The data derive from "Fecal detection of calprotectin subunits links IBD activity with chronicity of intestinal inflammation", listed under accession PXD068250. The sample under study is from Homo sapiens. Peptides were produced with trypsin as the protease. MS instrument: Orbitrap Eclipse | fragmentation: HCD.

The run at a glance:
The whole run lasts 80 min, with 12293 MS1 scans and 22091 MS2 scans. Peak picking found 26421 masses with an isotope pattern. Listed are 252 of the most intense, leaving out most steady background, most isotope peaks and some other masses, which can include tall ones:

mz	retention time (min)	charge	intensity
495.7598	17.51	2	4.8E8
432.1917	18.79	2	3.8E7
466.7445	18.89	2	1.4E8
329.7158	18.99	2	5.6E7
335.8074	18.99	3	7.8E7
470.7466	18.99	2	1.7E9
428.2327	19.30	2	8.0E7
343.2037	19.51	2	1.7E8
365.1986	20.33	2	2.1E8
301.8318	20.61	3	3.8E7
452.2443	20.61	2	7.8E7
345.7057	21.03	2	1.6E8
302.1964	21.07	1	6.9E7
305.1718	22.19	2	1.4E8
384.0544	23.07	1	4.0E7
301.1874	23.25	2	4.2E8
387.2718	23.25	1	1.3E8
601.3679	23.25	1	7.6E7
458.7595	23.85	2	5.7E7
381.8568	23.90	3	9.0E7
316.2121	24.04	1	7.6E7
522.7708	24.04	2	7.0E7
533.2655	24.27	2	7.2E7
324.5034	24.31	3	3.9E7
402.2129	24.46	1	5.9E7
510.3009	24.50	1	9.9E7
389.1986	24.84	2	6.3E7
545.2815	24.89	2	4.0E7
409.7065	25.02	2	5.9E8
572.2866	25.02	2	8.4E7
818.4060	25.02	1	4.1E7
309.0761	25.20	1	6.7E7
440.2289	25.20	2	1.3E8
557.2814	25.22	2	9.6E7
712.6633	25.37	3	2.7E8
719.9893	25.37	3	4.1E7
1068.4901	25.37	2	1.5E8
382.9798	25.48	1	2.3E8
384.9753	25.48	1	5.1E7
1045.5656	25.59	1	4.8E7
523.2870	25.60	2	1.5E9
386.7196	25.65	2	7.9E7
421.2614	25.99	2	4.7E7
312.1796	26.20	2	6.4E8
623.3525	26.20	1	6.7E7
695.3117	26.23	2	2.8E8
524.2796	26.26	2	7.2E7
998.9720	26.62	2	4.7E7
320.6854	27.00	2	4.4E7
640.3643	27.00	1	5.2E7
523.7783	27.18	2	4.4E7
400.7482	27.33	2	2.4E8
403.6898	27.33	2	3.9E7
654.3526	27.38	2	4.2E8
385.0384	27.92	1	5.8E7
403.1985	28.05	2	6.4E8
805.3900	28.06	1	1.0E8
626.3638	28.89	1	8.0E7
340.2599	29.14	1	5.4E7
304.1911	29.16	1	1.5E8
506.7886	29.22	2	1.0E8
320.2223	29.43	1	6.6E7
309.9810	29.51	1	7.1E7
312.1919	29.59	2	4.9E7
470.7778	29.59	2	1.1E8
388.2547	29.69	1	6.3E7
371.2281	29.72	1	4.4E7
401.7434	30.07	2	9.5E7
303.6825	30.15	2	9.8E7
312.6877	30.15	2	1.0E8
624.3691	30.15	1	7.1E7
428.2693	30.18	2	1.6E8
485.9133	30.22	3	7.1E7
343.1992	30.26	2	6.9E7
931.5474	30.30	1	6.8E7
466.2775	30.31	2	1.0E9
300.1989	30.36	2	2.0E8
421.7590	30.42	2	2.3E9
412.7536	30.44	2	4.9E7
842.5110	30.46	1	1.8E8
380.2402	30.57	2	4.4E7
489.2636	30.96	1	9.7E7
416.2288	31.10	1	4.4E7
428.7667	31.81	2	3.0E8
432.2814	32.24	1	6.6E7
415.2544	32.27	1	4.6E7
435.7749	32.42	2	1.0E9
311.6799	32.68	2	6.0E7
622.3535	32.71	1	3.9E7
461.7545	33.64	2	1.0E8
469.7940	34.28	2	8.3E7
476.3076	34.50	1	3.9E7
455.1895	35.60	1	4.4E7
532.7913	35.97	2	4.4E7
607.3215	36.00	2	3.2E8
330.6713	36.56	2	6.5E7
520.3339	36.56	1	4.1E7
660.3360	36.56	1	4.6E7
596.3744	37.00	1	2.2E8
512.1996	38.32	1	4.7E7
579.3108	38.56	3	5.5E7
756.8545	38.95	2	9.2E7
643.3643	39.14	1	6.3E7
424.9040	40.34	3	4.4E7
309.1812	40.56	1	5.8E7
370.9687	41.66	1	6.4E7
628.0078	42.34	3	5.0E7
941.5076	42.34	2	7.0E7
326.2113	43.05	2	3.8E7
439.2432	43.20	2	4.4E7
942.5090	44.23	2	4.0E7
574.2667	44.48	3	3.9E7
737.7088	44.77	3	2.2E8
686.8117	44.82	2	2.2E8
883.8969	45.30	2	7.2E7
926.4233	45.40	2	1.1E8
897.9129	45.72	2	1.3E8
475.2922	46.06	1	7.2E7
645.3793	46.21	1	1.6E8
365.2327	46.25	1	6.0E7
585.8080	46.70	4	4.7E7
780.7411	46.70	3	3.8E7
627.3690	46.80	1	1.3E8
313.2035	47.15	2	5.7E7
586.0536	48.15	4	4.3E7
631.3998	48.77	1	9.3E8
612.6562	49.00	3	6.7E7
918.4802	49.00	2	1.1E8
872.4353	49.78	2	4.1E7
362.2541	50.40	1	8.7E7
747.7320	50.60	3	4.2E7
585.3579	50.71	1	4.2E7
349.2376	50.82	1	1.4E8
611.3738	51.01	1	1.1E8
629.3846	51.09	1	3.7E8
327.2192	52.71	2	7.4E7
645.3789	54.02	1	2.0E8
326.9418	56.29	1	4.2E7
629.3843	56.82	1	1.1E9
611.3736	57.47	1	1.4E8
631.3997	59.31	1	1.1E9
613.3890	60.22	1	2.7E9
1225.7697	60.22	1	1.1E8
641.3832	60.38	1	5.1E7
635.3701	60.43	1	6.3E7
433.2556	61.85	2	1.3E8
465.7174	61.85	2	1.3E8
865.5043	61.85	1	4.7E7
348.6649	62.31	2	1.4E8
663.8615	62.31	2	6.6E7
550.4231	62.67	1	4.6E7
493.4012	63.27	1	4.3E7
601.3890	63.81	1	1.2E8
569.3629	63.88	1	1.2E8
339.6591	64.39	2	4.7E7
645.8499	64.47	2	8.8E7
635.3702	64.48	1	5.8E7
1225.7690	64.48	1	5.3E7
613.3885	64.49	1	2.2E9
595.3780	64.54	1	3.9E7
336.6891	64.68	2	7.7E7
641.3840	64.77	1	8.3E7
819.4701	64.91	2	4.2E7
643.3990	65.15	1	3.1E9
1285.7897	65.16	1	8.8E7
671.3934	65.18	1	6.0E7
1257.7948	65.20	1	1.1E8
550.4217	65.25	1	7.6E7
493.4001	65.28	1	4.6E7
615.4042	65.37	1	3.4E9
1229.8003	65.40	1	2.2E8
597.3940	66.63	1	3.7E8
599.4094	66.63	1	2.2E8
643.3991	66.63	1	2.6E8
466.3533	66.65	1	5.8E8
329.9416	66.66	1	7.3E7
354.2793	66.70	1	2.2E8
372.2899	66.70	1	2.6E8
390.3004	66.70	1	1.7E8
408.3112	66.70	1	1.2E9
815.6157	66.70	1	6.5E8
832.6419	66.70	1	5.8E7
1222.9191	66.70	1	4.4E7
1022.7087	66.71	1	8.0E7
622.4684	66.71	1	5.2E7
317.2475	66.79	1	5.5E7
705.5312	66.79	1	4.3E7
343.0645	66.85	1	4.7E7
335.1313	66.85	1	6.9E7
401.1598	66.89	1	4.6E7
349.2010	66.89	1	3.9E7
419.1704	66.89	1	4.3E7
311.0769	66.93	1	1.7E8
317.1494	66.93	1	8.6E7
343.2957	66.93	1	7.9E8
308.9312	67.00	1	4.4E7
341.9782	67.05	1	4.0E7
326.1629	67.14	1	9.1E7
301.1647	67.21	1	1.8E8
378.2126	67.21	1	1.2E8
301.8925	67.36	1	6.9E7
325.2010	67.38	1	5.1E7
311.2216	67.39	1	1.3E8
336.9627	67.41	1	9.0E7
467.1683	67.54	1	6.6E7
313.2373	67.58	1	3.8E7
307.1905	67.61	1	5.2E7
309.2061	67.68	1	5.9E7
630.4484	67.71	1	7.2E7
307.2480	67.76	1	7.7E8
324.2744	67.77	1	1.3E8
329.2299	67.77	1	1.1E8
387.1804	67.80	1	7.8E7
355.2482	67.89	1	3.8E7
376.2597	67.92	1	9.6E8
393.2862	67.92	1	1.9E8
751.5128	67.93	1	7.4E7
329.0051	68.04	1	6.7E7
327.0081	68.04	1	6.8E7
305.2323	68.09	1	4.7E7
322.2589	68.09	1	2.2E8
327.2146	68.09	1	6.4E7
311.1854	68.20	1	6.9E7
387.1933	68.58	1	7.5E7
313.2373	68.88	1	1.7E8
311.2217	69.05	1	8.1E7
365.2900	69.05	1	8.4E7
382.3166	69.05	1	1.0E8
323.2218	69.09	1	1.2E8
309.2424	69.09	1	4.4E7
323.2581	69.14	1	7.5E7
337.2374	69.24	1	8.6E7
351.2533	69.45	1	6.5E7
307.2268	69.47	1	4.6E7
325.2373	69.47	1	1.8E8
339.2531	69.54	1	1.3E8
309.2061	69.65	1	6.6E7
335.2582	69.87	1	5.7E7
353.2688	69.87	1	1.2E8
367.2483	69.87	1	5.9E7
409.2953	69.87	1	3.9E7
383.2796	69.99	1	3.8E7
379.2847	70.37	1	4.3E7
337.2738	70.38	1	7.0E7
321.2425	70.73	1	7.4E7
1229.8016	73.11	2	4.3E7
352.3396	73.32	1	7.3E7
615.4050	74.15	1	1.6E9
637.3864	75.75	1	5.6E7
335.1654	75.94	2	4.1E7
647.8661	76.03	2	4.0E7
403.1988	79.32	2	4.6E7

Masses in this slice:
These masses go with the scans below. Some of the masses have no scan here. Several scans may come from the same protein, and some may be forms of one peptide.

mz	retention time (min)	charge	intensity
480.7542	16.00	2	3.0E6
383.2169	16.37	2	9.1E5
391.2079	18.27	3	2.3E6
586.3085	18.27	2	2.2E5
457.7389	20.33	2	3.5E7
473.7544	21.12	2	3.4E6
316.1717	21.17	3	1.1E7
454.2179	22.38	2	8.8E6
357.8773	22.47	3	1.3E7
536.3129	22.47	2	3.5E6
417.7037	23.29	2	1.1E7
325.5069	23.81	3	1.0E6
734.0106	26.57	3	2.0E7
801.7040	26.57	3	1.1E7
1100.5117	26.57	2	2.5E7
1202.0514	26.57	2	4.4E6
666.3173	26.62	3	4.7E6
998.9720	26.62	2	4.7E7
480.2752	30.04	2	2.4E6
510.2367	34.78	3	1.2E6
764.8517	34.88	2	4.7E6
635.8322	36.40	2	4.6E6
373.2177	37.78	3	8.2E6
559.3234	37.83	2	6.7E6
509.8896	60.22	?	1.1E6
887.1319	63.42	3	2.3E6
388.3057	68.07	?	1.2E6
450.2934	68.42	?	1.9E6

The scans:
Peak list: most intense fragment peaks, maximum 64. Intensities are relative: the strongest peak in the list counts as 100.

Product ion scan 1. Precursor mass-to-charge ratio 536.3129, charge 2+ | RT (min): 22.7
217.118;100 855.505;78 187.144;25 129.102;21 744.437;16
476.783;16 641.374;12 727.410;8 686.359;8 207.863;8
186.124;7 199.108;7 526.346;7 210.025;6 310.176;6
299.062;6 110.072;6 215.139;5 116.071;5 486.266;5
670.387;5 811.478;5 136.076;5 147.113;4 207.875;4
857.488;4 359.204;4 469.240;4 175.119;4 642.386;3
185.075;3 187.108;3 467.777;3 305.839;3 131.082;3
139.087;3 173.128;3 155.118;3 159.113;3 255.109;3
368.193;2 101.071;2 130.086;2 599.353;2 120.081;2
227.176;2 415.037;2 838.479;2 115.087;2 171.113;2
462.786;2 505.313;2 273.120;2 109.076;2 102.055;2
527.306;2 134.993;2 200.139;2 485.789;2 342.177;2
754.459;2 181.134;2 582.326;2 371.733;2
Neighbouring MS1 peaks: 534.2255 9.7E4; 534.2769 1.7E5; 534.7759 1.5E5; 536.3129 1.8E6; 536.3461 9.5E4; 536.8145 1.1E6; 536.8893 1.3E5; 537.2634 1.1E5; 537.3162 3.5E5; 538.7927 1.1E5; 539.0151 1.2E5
ID: TIDRLAGKPT
Assignment confidence: 0.99
From: Immunoglobulin alpha-2 heavy chain (P0DOX2) (or a close relative)
Peak labels:
217.118 → y2
371.733 → y7++
857.488 → y8
485.789 → y9++
215.139 → b2
486.266 → b4
599.353 → b5
670.387 → b6
727.410 → b7
855.505 → b8
476.783 → b9++
102.055 → y1-H2O
199.108 → y2-H2O
469.240 → b4-NH3
582.326 → b5-NH3
838.479 → b8-NH3
467.777 → b9-H2O++
187.144 → a2
527.306 → parent-H2O++
186.124 → int GK

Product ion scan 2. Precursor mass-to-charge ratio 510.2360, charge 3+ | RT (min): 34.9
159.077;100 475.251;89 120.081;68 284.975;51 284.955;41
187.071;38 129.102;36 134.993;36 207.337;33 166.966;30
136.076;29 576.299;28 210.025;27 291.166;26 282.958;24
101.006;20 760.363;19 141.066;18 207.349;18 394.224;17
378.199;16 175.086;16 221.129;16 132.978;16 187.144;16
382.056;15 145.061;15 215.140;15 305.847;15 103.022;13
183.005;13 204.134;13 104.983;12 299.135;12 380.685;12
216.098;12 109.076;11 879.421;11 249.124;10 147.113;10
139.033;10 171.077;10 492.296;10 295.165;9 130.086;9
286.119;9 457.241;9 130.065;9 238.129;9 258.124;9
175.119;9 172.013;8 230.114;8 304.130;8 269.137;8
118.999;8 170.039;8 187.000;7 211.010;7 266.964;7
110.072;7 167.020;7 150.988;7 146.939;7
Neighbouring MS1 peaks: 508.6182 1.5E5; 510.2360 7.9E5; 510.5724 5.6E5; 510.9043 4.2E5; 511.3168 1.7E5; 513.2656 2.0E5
ID: DASGATFTW[Oxidation]TPSSGK
Assignment confidence: 0.75
From: Immunoglobulin alpha-2 heavy chain (P0DOX2) (or a close relative), if the peptide is right
Peak labels:
147.113 → y1
204.134 → y2
291.166 → y3
378.199 → y4
475.251 → y5
238.129 → y5++
576.299 → y6
879.421 → y8
187.071 → b2
129.102 → y1-H2O
130.086 → y1-NH3
457.241 → y5-H2O
760.363 → y7-H2O
380.685 → y7-H2O++
159.077 → a2
216.098 → int ASG
230.114 → int GAT
120.081 → imm F

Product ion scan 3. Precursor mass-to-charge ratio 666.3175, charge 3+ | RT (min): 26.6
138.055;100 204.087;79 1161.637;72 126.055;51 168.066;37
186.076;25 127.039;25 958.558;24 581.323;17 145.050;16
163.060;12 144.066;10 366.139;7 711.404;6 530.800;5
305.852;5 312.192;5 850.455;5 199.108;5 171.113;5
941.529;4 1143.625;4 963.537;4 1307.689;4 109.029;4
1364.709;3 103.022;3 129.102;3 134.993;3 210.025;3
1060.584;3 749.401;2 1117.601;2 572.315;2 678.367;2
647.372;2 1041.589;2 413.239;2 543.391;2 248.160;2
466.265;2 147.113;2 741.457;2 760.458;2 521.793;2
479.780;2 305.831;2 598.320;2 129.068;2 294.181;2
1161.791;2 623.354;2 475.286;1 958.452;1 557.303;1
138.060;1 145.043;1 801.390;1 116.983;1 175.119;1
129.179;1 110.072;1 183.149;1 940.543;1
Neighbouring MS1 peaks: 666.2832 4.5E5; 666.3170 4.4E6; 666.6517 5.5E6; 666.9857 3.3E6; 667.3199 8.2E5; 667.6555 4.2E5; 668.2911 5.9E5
ID: TPLTAN[Glycan:HexNAc2Hex3Fuc1]ITK
Assignment confidence: 0.90
From: Immunoglobulin alpha-2 heavy chain (P0DOX2) (or a close relative)
Peak labels:
147.113 → y1
248.160 → y2
475.286 → y4
647.372 → y6
760.458 → y7
199.108 → b2
312.192 → b3
413.239 → b4
598.320 → b6
711.404 → b7
129.102 → y1-H2O
294.181 → b3-H2O
466.265 → b5-H2O
171.113 → a2
138.055 → HexNAc fragment
144.066 → HexNAc fragment
168.066 → HexNAc-2H2O
186.076 → HexNAc-H2O
204.087 → HexNAc
366.139 → HexHexNAc
479.780 → Y0++
581.323 → Y1++
958.558 → Y0
1161.637 → Y1
1307.689 → Y1+Fuc
1364.709 → Y2

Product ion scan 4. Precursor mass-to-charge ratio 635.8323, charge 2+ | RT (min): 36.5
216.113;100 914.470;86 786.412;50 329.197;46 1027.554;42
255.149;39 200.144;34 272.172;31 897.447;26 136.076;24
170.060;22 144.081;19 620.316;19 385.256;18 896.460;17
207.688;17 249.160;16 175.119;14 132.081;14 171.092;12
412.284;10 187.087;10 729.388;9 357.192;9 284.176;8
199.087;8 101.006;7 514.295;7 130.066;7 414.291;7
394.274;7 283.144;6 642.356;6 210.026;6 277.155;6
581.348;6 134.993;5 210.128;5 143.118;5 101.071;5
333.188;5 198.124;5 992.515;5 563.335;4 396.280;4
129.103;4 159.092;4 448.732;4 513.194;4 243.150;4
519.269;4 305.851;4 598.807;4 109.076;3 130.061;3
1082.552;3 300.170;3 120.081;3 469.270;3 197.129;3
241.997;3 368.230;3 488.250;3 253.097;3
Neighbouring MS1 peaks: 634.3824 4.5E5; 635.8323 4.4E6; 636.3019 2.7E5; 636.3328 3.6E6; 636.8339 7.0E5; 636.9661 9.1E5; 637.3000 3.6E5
ID: none found

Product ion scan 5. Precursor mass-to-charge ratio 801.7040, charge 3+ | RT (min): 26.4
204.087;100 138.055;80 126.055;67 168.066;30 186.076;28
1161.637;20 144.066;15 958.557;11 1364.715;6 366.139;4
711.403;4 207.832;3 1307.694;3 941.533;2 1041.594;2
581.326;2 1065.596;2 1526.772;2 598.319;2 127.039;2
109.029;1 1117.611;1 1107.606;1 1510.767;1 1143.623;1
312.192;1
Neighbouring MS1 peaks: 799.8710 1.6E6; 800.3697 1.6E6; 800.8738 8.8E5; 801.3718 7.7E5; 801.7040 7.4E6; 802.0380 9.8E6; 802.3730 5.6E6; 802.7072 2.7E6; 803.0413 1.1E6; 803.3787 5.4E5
ID: TPLTAN[Glycan:HexNAc4Hex3Fuc1]ITK
Assignment confidence: 0.90
From: Immunoglobulin alpha-2 heavy chain (P0DOX2) (or a close relative)
Peak labels:
312.192 → b3
598.319 → b6
711.403 → b7
138.055 → HexNAc fragment
144.066 → HexNAc fragment
168.066 → HexNAc-2H2O
186.076 → HexNAc-H2O
204.087 → HexNAc
366.139 → HexHexNAc
581.326 → Y1++
958.557 → Y0
1161.637 → Y1
1307.694 → Y1+Fuc
1364.715 → Y2
1510.767 → Y2+Fuc
1526.772 → Y3

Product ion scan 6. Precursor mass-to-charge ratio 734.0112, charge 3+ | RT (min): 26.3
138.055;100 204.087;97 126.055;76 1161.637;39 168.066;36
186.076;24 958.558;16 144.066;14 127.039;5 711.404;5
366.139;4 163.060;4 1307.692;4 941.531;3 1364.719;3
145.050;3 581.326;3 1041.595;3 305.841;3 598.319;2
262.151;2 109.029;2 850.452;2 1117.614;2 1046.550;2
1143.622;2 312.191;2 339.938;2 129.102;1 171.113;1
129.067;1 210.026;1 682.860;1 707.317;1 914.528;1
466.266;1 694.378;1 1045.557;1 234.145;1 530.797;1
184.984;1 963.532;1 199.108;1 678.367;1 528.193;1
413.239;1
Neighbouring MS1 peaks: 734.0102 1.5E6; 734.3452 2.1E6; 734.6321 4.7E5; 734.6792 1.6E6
ID: TPLTAN[Glycan:HexNAc3Hex3Fuc1]ITK
Assignment confidence: 0.90
From: Immunoglobulin alpha-2 heavy chain (P0DOX2) (or a close relative)
Peak labels:
199.108 → b2
312.191 → b3
413.239 → b4
598.319 → b6
711.404 → b7
129.102 → y1-H2O
466.266 → b5-H2O
694.378 → b7-NH3
171.113 → a2
138.055 → HexNAc fragment
144.066 → HexNAc fragment
168.066 → HexNAc-2H2O
186.076 → HexNAc-H2O
204.087 → HexNAc
366.139 → HexHexNAc
528.193 → Hex2HexNAc
581.326 → Y1++
682.860 → Y2++
958.558 → Y0
1161.637 → Y1
1307.692 → Y1+Fuc
1364.719 → Y2

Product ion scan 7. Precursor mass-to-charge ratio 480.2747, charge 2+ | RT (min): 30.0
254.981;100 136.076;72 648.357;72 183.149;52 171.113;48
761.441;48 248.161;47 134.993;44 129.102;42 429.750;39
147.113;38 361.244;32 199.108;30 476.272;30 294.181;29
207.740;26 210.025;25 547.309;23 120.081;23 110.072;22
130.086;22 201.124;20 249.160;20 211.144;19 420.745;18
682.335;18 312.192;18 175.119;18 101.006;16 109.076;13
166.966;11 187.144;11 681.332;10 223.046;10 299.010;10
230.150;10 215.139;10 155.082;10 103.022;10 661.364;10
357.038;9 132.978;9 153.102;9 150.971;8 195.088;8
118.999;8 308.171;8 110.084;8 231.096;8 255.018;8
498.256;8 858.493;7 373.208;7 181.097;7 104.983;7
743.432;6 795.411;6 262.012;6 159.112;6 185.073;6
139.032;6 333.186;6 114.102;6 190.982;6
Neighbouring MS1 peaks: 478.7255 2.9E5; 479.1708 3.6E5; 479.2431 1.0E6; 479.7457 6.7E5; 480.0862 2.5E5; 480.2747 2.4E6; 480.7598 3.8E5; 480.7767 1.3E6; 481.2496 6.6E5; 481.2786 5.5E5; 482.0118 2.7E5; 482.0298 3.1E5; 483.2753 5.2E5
ID: TPLTAN[Deamidated]ITK
Assignment confidence: 0.99
From: Immunoglobulin alpha-2 heavy chain (P0DOX2) (or a close relative)
Peak labels:
147.113 → y1
248.161 → y2
361.244 → y3
476.272 → y4
547.309 → y5
648.357 → y6
761.441 → y7
858.493 → y8
429.750 → y8++
199.108 → b2
312.192 → b3
129.102 → y1-H2O
130.086 → y1-NH3
230.150 → y2-H2O
743.432 → y7-H2O
420.745 → y8-H2O++
181.097 → b2-H2O
294.181 → b3-H2O
171.113 → a2
183.149 → int PL-CO
187.144 → int LT-CO
211.144 → int PL
215.139 → int LT
498.256 → int PLTAN[Deamidated]

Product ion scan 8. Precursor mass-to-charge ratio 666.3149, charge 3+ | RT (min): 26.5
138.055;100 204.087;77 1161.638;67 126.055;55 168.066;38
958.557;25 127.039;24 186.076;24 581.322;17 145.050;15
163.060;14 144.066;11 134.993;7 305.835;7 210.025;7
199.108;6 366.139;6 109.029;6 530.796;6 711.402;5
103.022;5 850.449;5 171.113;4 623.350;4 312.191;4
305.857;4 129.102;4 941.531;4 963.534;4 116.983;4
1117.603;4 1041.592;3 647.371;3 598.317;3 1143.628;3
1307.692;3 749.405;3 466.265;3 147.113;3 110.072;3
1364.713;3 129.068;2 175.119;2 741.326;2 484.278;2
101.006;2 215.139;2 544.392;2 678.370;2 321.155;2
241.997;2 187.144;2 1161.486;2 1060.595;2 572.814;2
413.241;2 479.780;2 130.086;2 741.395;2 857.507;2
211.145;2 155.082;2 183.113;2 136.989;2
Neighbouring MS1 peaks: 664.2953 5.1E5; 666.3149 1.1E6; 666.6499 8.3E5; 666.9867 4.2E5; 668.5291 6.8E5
ID: TPLTAN[Glycan:HexNAc2Hex3Fuc1]ITK
Assignment confidence: 0.90
From: Immunoglobulin alpha-2 heavy chain (P0DOX2) (or a close relative)
Peak labels:
147.113 → y1
647.371 → y6
857.507 → y8
199.108 → b2
312.191 → b3
413.241 → b4
484.278 → b5
598.317 → b6
711.402 → b7
129.102 → y1-H2O
130.086 → y1-NH3
466.265 → b5-H2O
171.113 → a2
138.055 → HexNAc fragment
144.066 → HexNAc fragment
168.066 → HexNAc-2H2O
186.076 → HexNAc-H2O
204.087 → HexNAc
366.139 → HexHexNAc
479.780 → Y0++
581.322 → Y1++
958.557 → Y0
1161.638 → Y1
1307.692 → Y1+Fuc
1364.713 → Y2
187.144 → int LT-CO
211.145 → int PL
215.139 → int LT

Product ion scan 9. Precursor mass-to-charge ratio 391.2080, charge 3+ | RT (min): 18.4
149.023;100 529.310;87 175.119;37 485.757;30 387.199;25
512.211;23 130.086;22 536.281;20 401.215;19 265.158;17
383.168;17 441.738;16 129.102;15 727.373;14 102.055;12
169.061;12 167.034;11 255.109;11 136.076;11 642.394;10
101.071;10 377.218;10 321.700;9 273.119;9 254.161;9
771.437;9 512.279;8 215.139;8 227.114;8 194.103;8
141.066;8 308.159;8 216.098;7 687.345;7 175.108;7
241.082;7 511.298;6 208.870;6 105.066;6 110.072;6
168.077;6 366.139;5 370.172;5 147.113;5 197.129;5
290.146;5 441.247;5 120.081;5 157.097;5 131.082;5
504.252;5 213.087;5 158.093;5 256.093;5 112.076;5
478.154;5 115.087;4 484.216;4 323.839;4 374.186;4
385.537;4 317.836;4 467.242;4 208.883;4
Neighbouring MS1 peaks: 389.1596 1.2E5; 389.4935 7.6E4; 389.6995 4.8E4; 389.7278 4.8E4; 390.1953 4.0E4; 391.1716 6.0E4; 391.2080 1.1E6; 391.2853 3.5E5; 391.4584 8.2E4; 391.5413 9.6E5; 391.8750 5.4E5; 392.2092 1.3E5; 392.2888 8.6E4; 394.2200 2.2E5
ID: QGSQELPREK
Assignment confidence: 0.99
From: Immunoglobulin alpha-2 heavy chain (P0DOX2) (or a close relative)
Peak labels:
147.113 → y1
529.310 → y4
265.158 → y4++
642.394 → y5
321.700 → y5++
771.437 → y6
273.119 → b3
129.102 → y1-H2O
130.086 → y1-NH3
511.298 → y4-H2O
512.279 → y4-NH3
377.218 → y6-H2O++
441.247 → y7-H2O++
441.738 → y7-NH3++
168.077 → b2-H2O
169.061 → b2-NH3
255.109 → b3-H2O
256.093 → b3-NH3
383.168 → b4-H2O
512.211 → b5-H2O
504.252 → b9-H2O++
101.071 → a1
158.093 → a2
216.098 → int SQ
254.161 → int PR
102.055 → imm E

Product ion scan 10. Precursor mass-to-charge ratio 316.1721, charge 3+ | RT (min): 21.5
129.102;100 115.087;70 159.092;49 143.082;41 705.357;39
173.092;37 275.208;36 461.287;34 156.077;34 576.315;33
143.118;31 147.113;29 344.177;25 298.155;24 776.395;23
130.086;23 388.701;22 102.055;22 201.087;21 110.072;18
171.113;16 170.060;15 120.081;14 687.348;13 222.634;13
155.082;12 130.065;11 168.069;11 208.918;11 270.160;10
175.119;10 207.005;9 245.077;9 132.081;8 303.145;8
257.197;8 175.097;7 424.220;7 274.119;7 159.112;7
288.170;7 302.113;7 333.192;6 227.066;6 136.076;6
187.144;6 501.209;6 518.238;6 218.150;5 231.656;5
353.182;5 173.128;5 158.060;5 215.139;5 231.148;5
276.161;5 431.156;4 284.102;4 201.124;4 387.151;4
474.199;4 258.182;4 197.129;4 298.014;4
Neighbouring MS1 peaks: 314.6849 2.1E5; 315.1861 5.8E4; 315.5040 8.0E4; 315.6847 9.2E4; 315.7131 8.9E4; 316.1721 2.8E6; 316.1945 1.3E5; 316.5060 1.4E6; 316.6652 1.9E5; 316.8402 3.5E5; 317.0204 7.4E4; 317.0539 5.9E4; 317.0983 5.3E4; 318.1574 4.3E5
ID: VAAEDWKK
Assignment confidence: 0.99
From: Immunoglobulin alpha-2 heavy chain (P0DOX2) (or a close relative)
Peak labels:
147.113 → y1
275.208 → y2
461.287 → y3
231.148 → y3++
576.315 → y4
705.357 → y5
353.182 → y5++
776.395 → y6
388.701 → y6++
424.220 → y7++
171.113 → b2
129.102 → y1-H2O
130.086 → y1-NH3
257.197 → y2-H2O
258.182 → y2-NH3
222.634 → y3-NH3++
687.348 → y5-H2O
344.177 → y5-H2O++
143.118 → a2
387.151 → int AAED
431.156 → int EDW
102.055 → imm E
159.092 → imm W

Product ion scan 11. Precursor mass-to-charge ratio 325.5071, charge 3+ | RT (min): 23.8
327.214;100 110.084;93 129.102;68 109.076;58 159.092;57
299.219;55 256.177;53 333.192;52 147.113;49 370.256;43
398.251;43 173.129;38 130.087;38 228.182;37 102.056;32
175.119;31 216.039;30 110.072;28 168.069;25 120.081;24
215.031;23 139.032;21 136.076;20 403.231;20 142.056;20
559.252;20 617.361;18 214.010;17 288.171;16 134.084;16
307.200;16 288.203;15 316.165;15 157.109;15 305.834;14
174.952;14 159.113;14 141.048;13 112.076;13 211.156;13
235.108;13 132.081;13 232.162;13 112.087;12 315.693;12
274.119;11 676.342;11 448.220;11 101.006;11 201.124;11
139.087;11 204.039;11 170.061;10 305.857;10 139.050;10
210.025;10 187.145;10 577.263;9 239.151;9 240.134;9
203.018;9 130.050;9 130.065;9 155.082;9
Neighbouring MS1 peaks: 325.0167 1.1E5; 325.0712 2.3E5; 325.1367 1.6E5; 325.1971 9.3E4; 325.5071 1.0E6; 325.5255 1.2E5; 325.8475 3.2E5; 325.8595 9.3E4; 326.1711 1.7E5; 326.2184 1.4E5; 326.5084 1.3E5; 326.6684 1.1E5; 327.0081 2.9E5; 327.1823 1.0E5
ID: RVAAEDWK
Assignment confidence: 0.99
From: Immunoglobulin alpha-2 heavy chain (P0DOX2) (or a close relative)
Peak labels:
147.113 → y1
333.192 → y2
448.220 → y3
577.263 → y4
256.177 → b2
327.214 → b3
398.251 → b4
129.102 → y1-H2O
130.087 → y1-NH3
316.165 → y2-NH3
559.252 → y4-H2O
239.151 → b2-NH3
120.081 → b2-NH3++
228.182 → a2
299.219 → a3
370.256 → a4
102.056 → imm E
112.087 → imm R-NH3
159.092 → imm W

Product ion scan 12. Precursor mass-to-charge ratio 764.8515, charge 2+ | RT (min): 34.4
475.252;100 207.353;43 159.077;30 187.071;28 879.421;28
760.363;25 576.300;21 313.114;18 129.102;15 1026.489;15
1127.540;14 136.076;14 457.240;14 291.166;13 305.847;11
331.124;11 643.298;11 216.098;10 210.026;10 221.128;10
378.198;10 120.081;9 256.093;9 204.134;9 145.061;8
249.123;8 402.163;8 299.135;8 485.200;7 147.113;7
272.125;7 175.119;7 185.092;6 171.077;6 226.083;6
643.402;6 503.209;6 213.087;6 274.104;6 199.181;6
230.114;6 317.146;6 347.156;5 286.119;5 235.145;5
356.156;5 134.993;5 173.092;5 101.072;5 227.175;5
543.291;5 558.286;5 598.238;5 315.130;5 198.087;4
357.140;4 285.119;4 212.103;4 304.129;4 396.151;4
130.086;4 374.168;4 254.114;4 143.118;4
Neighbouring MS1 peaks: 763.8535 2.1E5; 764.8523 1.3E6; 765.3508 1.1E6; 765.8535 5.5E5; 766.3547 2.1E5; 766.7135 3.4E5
ID: DASGATFTW[Oxidation]TPSSGK
Assignment confidence: 0.75
From: Immunoglobulin alpha-2 heavy chain (P0DOX2) (or a close relative), if the peptide is right
Peak labels:
147.113 → y1
204.134 → y2
291.166 → y3
378.198 → y4
475.252 → y5
576.300 → y6
879.421 → y8
1026.489 → y9
1127.540 → y10
187.071 → b2
274.104 → b3
331.124 → b4
402.163 → b5
503.209 → b6
129.102 → y1-H2O
130.086 → y1-NH3
457.240 → y5-H2O
558.286 → y6-H2O
760.363 → y7-H2O
256.093 → b3-H2O
313.114 → b4-H2O
485.200 → b6-H2O
159.077 → a2
374.168 → a5
145.061 → int SG
173.092 → int AT
185.092 → int PS
198.087 → int ASG-H2O
212.103 → int GAT-H2O
216.098 → int ASG
221.128 → int TF-CO
230.114 → int GAT
249.123 → int TF
254.114 → int PSS-H2O
272.125 → int PSS
286.119 → int TW[Oxidation]-H2O
304.129 → int TW[Oxidation]
317.146 → int SGAT
120.081 → imm F

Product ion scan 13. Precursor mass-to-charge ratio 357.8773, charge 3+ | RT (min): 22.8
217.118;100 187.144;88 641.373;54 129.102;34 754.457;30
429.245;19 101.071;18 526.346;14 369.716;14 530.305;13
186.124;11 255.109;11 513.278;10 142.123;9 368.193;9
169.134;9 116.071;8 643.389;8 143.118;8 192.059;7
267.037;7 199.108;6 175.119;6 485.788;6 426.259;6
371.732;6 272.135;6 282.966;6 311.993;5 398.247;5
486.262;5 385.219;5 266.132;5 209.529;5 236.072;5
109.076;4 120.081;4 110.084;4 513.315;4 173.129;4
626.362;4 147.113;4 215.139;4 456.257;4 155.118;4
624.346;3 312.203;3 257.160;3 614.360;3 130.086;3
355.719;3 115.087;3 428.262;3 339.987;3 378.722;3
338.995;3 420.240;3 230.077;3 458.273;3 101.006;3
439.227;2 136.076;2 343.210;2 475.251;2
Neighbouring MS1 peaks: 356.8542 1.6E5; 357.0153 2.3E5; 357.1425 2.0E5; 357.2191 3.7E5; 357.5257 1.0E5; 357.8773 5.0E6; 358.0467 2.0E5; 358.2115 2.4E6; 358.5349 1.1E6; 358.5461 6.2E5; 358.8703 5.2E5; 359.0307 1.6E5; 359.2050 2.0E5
Same neutral mass as scan 1, at another charge and at about the same time. The peaks in common include that scan's b2, b4, y2, y7++ and y9++.
ID: TIDRLAGKPT
Assignment confidence: 0.98
From: Immunoglobulin alpha-2 heavy chain (P0DOX2) (or a close relative)
Peak labels:
217.118 → y2
371.732 → y7++
429.245 → y8++
485.788 → y9++
215.139 → b2
486.262 → b4
199.108 → y2-H2O
420.240 → y8-H2O++
187.144 → a2
458.273 → a4
257.160 → int AGK
385.219 → int IDR
456.257 → int DRLA

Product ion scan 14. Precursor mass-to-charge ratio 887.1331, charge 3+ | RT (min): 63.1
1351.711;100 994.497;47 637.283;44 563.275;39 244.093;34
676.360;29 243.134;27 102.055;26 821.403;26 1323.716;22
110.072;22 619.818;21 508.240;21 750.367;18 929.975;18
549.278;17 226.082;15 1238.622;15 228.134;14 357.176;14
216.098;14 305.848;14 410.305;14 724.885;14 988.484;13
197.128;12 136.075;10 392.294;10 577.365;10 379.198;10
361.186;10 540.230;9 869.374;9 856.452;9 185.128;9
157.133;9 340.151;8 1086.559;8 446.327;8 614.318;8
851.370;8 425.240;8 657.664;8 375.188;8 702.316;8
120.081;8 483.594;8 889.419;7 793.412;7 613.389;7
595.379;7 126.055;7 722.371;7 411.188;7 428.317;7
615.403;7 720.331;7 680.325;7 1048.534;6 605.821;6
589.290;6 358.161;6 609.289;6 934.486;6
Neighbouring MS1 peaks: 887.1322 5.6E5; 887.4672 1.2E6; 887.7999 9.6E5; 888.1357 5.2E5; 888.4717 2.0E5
ID: SGNTFRPEVHLLPPPSEELALNEL
Assignment confidence: 0.90
From: Immunoglobulin alpha-2 heavy chain (P0DOX2) (or a close relative)
Peak labels:
375.188 → y3
889.419 → b8
988.484 → b9
563.275 → b10++
1238.622 → b11
619.818 → b11++
1351.711 → b12
676.360 → b12++
724.885 → b13++
929.975 → b17++
994.497 → b18++
1086.559 → b20++
243.134 → y2-H2O
357.176 → y3-H2O
358.161 → y3-NH3
856.452 → b16-H2O++
1323.716 → a12
157.133 → int LA-CO
185.128 → int LA
216.098 → int NT
226.082 → int NE-H2O
228.134 → int LN
244.093 → int NE
379.198 → int PPPS
411.188 → int PPSE
508.240 → int PPPSE
540.230 → int PPSEE
637.283 → int PPPSEE
102.055 → imm E
110.072 → imm H
120.081 → imm F

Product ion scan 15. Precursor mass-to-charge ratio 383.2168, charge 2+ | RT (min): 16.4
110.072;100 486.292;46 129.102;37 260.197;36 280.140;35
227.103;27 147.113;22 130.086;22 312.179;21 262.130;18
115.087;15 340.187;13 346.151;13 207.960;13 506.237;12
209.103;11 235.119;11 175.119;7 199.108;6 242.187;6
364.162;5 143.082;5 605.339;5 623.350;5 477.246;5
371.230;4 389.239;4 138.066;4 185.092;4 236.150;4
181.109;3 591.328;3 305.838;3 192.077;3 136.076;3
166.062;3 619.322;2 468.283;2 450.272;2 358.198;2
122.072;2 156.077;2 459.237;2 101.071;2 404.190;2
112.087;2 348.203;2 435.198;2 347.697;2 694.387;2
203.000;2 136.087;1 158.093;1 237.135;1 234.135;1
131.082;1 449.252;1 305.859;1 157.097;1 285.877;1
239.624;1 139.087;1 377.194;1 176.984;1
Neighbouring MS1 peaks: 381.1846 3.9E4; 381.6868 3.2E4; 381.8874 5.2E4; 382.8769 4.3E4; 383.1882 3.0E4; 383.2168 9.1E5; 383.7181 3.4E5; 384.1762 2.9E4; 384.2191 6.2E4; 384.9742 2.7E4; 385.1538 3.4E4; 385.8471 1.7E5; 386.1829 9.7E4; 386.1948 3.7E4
ID: AAHPELK
Assignment confidence: 0.99
From: Immunoglobulin alpha-2 heavy chain (P0DOX2) (or a close relative)
Peak labels:
147.113 → y1
260.197 → y2
389.239 → y3
486.292 → y4
623.350 → y5
312.179 → y5++
694.387 → y6
347.697 → y6++
143.082 → b2
280.140 → b3
377.194 → b4
506.237 → b5
619.322 → b6
129.102 → y1-H2O
130.086 → y1-NH3
242.187 → y2-H2O
371.230 → y3-H2O
468.283 → y4-H2O
605.339 → y5-H2O
262.130 → b3-H2O
115.087 → a2
591.328 → a6
181.109 → int AH-CO
199.108 → int PE-CO
209.103 → int AH
227.103 → int PE
235.119 → int HP
340.187 → int PEL
346.151 → int HPE-H2O
364.162 → int HPE
435.198 → int AHPE
477.246 → int HPEL
110.072 → imm H

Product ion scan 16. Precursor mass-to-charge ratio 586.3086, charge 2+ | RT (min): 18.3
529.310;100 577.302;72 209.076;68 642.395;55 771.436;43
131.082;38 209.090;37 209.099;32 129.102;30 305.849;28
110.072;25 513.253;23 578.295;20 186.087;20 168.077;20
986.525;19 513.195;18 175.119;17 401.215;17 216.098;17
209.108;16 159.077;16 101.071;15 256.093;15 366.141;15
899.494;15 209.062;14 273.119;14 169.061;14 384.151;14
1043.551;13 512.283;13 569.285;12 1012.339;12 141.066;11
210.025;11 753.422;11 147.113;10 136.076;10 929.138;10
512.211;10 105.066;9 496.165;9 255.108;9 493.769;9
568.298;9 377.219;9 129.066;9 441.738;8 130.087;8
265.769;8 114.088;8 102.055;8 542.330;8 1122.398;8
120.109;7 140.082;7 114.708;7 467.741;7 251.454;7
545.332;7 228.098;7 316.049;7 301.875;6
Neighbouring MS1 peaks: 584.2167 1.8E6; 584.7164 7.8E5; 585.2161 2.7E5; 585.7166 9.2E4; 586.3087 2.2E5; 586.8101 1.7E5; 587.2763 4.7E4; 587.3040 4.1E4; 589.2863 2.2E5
The same neutral mass as scan 9, in a different charge state and at about the same time. The peaks in common include that scan's b3, y1, y4, y5 and y6.
ID: QGSQELPREK
Assignment confidence: 0.99
From: Immunoglobulin alpha-2 heavy chain (P0DOX2) (or a close relative)
Peak labels:
147.113 → y1
529.310 → y4
642.395 → y5
771.436 → y6
899.494 → y7
986.525 → y8
493.769 → y8++
1043.551 → y9
186.087 → b2
273.119 → b3
513.253 → b9++
129.102 → y1-H2O
130.087 → y1-NH3
512.283 → y4-NH3
753.422 → y6-H2O
377.219 → y6-H2O++
441.738 → y7-NH3++
168.077 → b2-H2O
169.061 → b2-NH3
255.108 → b3-H2O
256.093 → b3-NH3
384.151 → b4-NH3
512.211 → b5-H2O
513.195 → b5-NH3
101.071 → a1
577.302 → parent-H2O++
216.098 → int SQ
102.055 → imm E

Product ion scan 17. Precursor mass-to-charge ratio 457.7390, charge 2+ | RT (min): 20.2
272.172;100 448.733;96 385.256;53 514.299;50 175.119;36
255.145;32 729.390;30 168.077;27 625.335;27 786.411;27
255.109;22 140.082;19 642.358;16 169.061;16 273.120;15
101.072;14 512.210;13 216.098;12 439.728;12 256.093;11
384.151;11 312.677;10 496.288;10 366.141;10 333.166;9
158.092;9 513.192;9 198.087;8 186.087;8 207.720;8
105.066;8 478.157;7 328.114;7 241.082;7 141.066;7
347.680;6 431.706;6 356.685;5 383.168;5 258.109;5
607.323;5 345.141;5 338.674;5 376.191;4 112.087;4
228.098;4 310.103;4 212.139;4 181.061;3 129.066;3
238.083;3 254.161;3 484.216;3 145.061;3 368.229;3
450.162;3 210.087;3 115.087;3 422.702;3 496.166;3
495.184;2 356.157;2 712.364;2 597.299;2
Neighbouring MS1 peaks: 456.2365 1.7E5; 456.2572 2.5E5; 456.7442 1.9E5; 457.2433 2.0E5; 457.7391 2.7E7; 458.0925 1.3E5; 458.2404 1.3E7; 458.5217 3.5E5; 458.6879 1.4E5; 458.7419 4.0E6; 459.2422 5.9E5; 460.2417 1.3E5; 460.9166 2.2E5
Compared with scan 9, the neutral mass is about 257.14 Da lighter. Recurring here: scan 9's b3. Moved by the same mass: that scan's y4 to 272.172 (y2 here), y5 to 385.256 (y3 here), y6 to 514.299 (y4 here).
ID: QGSQELPR
Assignment confidence: 0.99
From: Immunoglobulin alpha-2 heavy chain (P0DOX2) (or a close relative)
Peak labels:
175.119 → y1
272.172 → y2
385.256 → y3
514.299 → y4
642.358 → y5
729.390 → y6
786.411 → y7
186.087 → b2
273.120 → b3
254.161 → y2-H2O
255.145 → y2-NH3
368.229 → y3-NH3
496.288 → y4-H2O
625.335 → y5-NH3
312.677 → y5-H2O++
712.364 → y6-NH3
356.685 → y6-NH3++
168.077 → b2-H2O
169.061 → b2-NH3
255.109 → b3-H2O
256.093 → b3-NH3
383.168 → b4-H2O
384.151 → b4-NH3
512.210 → b5-H2O
513.192 → b5-NH3
101.072 → a1
158.092 → a2
448.733 → parent-H2O++
145.061 → int GS
198.087 → int SQ-H2O
216.098 → int SQ
258.109 → int QE
345.141 → int SQE
112.087 → imm R-NH3

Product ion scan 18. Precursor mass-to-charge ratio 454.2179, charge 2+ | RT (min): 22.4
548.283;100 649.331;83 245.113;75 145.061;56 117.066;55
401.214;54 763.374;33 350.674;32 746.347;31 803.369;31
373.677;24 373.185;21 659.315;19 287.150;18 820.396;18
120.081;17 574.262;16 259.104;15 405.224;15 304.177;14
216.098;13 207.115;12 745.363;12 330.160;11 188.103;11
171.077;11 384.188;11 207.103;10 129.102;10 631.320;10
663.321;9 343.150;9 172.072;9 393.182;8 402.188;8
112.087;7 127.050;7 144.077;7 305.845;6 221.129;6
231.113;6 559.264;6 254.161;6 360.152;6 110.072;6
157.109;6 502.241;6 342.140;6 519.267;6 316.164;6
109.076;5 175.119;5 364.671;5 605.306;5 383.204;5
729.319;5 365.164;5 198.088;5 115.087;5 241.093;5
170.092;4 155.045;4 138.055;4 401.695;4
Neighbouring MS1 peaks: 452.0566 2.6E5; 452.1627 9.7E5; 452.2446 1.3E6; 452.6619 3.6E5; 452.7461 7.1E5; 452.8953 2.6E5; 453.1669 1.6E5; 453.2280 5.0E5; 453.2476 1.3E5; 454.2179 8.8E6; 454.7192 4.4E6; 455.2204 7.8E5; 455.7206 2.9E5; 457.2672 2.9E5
ID: SGNTFRPE
Assignment confidence: 0.99
From: Immunoglobulin alpha-2 heavy chain (P0DOX2) (or a close relative)
Peak labels:
245.113 → y2
401.214 → y3
548.283 → y4
649.331 → y5
763.374 → y6
820.396 → y7
145.061 → b2
259.104 → b3
360.152 → b4
663.321 → b6
383.204 → y3-H2O
384.188 → y3-NH3
631.320 → y5-H2O
316.164 → y5-H2O++
745.363 → y6-H2O
746.347 → y6-NH3
373.185 → y6-H2O++
373.677 → y6-NH3++
803.369 → y7-NH3
401.695 → y7-H2O++
402.188 → y7-NH3++
127.050 → b2-H2O
241.093 → b3-H2O
342.140 → b4-H2O
117.066 → a2
144.077 → int GN-CO
172.072 → int GN
188.103 → int NT-CO
198.088 → int NT-H2O
216.098 → int NT
254.161 → int RP
304.177 → int FR
405.224 → int TFR
519.267 → int NTFR
112.087 → imm R-NH3
120.081 → imm F

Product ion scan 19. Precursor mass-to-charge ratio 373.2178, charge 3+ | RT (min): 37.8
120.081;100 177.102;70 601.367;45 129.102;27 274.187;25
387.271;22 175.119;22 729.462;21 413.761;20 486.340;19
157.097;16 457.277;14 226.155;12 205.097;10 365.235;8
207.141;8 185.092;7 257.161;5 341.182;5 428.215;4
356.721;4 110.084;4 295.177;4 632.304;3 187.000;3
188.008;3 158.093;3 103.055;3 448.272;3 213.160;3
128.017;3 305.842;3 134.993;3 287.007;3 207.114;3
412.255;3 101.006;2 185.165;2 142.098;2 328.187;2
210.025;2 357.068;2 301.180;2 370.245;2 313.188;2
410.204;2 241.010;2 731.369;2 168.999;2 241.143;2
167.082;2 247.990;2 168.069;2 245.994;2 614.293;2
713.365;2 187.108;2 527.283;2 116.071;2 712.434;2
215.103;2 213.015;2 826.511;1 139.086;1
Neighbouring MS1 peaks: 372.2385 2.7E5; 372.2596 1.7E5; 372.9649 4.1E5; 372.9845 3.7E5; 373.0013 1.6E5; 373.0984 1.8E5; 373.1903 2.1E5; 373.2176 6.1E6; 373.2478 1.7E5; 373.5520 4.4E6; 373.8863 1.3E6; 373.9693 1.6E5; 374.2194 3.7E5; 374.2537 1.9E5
ID: GFSPKDVLVR
Assignment confidence: 0.99
From: Immunoglobulin alpha-2 heavy chain (P0DOX2) (or a close relative)
Peak labels:
175.119 → y1
274.187 → y2
387.271 → y3
486.340 → y4
601.367 → y5
729.462 → y6
365.235 → y6++
826.511 → y7
413.761 → y7++
457.277 → y8++
205.097 → b2
632.304 → b6
731.369 → b7
158.093 → y1-NH3
257.161 → y2-NH3
370.245 → y3-NH3
712.434 → y6-NH3
356.721 → y6-NH3++
448.272 → y8-H2O++
614.293 → b6-H2O
713.365 → b7-H2O
177.102 → a2
157.097 → int SP-CO
167.082 → int SP-H2O
185.092 → int SP
185.165 → int VL-CO
187.108 → int DV-CO
213.160 → int VL
215.103 → int DV
226.155 → int PK
295.177 → int SPK-H2O
313.188 → int SPK
328.187 → int DVL
341.182 → int PKD
428.215 → int SPKD
120.081 → imm F

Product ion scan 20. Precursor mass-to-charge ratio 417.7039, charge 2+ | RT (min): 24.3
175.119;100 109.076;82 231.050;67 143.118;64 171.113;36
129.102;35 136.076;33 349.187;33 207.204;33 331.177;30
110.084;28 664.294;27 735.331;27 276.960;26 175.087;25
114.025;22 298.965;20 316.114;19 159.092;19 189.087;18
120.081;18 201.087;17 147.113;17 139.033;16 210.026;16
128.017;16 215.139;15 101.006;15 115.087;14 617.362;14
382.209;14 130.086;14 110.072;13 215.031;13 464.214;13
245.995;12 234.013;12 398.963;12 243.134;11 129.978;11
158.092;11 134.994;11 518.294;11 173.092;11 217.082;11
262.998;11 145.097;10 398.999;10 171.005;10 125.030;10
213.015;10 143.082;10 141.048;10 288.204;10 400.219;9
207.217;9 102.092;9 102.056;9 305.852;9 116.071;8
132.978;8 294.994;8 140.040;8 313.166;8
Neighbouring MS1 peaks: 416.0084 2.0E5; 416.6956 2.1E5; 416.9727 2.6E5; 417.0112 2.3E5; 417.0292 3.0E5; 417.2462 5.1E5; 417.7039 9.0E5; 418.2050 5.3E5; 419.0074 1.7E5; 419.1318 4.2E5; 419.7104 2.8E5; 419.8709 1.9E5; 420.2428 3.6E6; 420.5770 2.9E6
Against scan 10, this peptide measures about 112.10 Da lighter. Shared peaks include that scan's b2 and y1. Shifted by that mass: scan 10's y3 to 349.187 (y2 here), y4 to 464.214 (y3 here), y6 to 664.294 (y5 here).
ID: VAAEDW[Oxidation]K
Assignment confidence: 0.90
From: Immunoglobulin alpha-2 heavy chain (P0DOX2) (or a close relative)
Peak labels:
147.113 → y1
349.187 → y2
464.214 → y3
664.294 → y5
735.331 → y6
171.113 → b2
129.102 → y1-H2O
130.086 → y1-NH3
331.177 → y2-H2O
143.118 → a2
102.056 → imm E
159.092 → imm W

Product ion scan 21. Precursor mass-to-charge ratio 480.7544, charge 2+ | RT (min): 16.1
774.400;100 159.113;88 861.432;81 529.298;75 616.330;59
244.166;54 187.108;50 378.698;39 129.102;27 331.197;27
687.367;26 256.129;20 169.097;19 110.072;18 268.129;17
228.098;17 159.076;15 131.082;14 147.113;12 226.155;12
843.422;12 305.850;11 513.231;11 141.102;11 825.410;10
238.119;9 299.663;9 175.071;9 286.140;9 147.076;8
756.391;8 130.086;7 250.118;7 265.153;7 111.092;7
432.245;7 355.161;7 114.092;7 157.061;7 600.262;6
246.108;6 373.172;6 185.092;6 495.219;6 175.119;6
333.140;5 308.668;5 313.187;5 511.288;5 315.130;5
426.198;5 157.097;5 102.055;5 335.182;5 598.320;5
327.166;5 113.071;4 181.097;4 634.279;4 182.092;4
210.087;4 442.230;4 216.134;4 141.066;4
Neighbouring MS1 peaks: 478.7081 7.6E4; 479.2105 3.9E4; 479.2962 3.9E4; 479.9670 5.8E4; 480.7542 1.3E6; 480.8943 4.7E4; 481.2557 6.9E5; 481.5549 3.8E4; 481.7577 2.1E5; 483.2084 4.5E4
ID: VSSASPTSPK
Assignment confidence: 0.99
From: Immunoglobulin alpha-2 heavy chain (P0DOX2)
Peak labels:
147.113 → y1
244.166 → y2
331.197 → y3
432.245 → y4
529.298 → y5
265.153 → y5++
616.330 → y6
308.668 → y6++
687.367 → y7
774.400 → y8
861.432 → y9
187.108 → b2
129.102 → y1-H2O
130.086 → y1-NH3
226.155 → y2-H2O
313.187 → y3-H2O
511.288 → y5-H2O
598.320 → y6-H2O
299.663 → y6-H2O++
335.182 → y7-H2O++
756.391 → y8-H2O
378.698 → y8-H2O++
843.422 → y9-H2O
169.097 → b2-H2O
256.129 → b3-H2O
327.166 → b4-H2O
159.113 → a2
131.082 → int SA-CO
141.066 → int SA-H2O
147.076 → int SS-CO
157.061 → int SS-H2O
157.097 → int SP-CO
159.076 → int SA
175.071 → int SS
185.092 → int SP
228.098 → int SSA-H2O
246.108 → int SSA
268.129 → int SPT-H2O
286.140 → int SPT
333.140 → int SSAS
373.172 → int SPTS

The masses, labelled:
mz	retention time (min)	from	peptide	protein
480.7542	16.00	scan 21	VSSASPTSPK	Immunoglobulin alpha-2 heavy chain (P0DOX2)
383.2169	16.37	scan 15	AAHPELK	Immunoglobulin alpha-2 heavy chain (P0DOX2) (or a close relative)
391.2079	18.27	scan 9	QGSQELPREK	Immunoglobulin alpha-2 heavy chain (P0DOX2) (or a close relative)
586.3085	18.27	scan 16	QGSQELPREK	Immunoglobulin alpha-2 heavy chain (P0DOX2) (or a close relative)
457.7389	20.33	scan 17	QGSQELPR	Immunoglobulin alpha-2 heavy chain (P0DOX2) (or a close relative)
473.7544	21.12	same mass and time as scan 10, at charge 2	VAAEDWKK	Immunoglobulin alpha-2 heavy chain (P0DOX2) (or a close relative)
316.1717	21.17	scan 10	VAAEDWKK	Immunoglobulin alpha-2 heavy chain (P0DOX2) (or a close relative)
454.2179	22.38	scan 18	SGNTFRPE	Immunoglobulin alpha-2 heavy chain (P0DOX2) (or a close relative)
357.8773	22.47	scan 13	TIDRLAGKPT	Immunoglobulin alpha-2 heavy chain (P0DOX2) (or a close relative)
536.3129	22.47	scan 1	TIDRLAGKPT	Immunoglobulin alpha-2 heavy chain (P0DOX2) (or a close relative)
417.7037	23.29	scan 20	VAAEDW[Oxidation]K	Immunoglobulin alpha-2 heavy chain (P0DOX2) (or a close relative)
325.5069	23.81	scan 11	RVAAEDWK	Immunoglobulin alpha-2 heavy chain (P0DOX2) (or a close relative)
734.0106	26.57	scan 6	TPLTAN[Glycan:HexNAc3Hex3Fuc1]ITK	Immunoglobulin alpha-2 heavy chain (P0DOX2) (or a close relative)
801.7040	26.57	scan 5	TPLTAN[Glycan:HexNAc4Hex3Fuc1]ITK	Immunoglobulin alpha-2 heavy chain (P0DOX2) (or a close relative)
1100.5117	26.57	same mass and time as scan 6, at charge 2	TPLTAN[Glycan:HexNAc3Hex3Fuc1]ITK	Immunoglobulin alpha-2 heavy chain (P0DOX2) (or a close relative)
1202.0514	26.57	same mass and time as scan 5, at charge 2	TPLTAN[Glycan:HexNAc4Hex3Fuc1]ITK	Immunoglobulin alpha-2 heavy chain (P0DOX2) (or a close relative)
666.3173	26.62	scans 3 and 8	TPLTAN[Glycan:HexNAc2Hex3Fuc1]ITK	Immunoglobulin alpha-2 heavy chain (P0DOX2) (or a close relative)
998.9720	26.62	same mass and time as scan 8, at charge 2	TPLTAN[Glycan:HexNAc2Hex3Fuc1]ITK	Immunoglobulin alpha-2 heavy chain (P0DOX2) (or a close relative)
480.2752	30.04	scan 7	TPLTAN[Deamidated]ITK	Immunoglobulin alpha-2 heavy chain (P0DOX2) (or a close relative)
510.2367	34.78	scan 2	DASGATFTW[Oxidation]TPSSGK (uncertain)	Immunoglobulin alpha-2 heavy chain (P0DOX2) (or a close relative), if the peptide is right
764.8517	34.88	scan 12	DASGATFTW[Oxidation]TPSSGK (uncertain)	Immunoglobulin alpha-2 heavy chain (P0DOX2) (or a close relative), if the peptide is right
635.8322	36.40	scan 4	unknown	-
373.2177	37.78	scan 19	GFSPKDVLVR	Immunoglobulin alpha-2 heavy chain (P0DOX2) (or a close relative)
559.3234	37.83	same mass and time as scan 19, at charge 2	GFSPKDVLVR	Immunoglobulin alpha-2 heavy chain (P0DOX2) (or a close relative)
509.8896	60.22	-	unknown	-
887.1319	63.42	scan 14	SGNTFRPEVHLLPPPSEELALNEL	Immunoglobulin alpha-2 heavy chain (P0DOX2) (or a close relative)
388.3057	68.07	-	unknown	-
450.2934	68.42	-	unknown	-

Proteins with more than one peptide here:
- Scans 1, 3, 5, 6, 7, 8, 9, 10, 11, 13, 14, 15, 16, 17, 18, 19, 20 and 21: 12 peptides of Immunoglobulin alpha-2 heavy chain (P0DOX2). These scans cover residues 113-122, 308-347, 356-365, 368-377, 401-409 and 430-439 of its 455 residues. 11 of the peptides could also come from a close relative. Scans 2 and 12 may belong here too.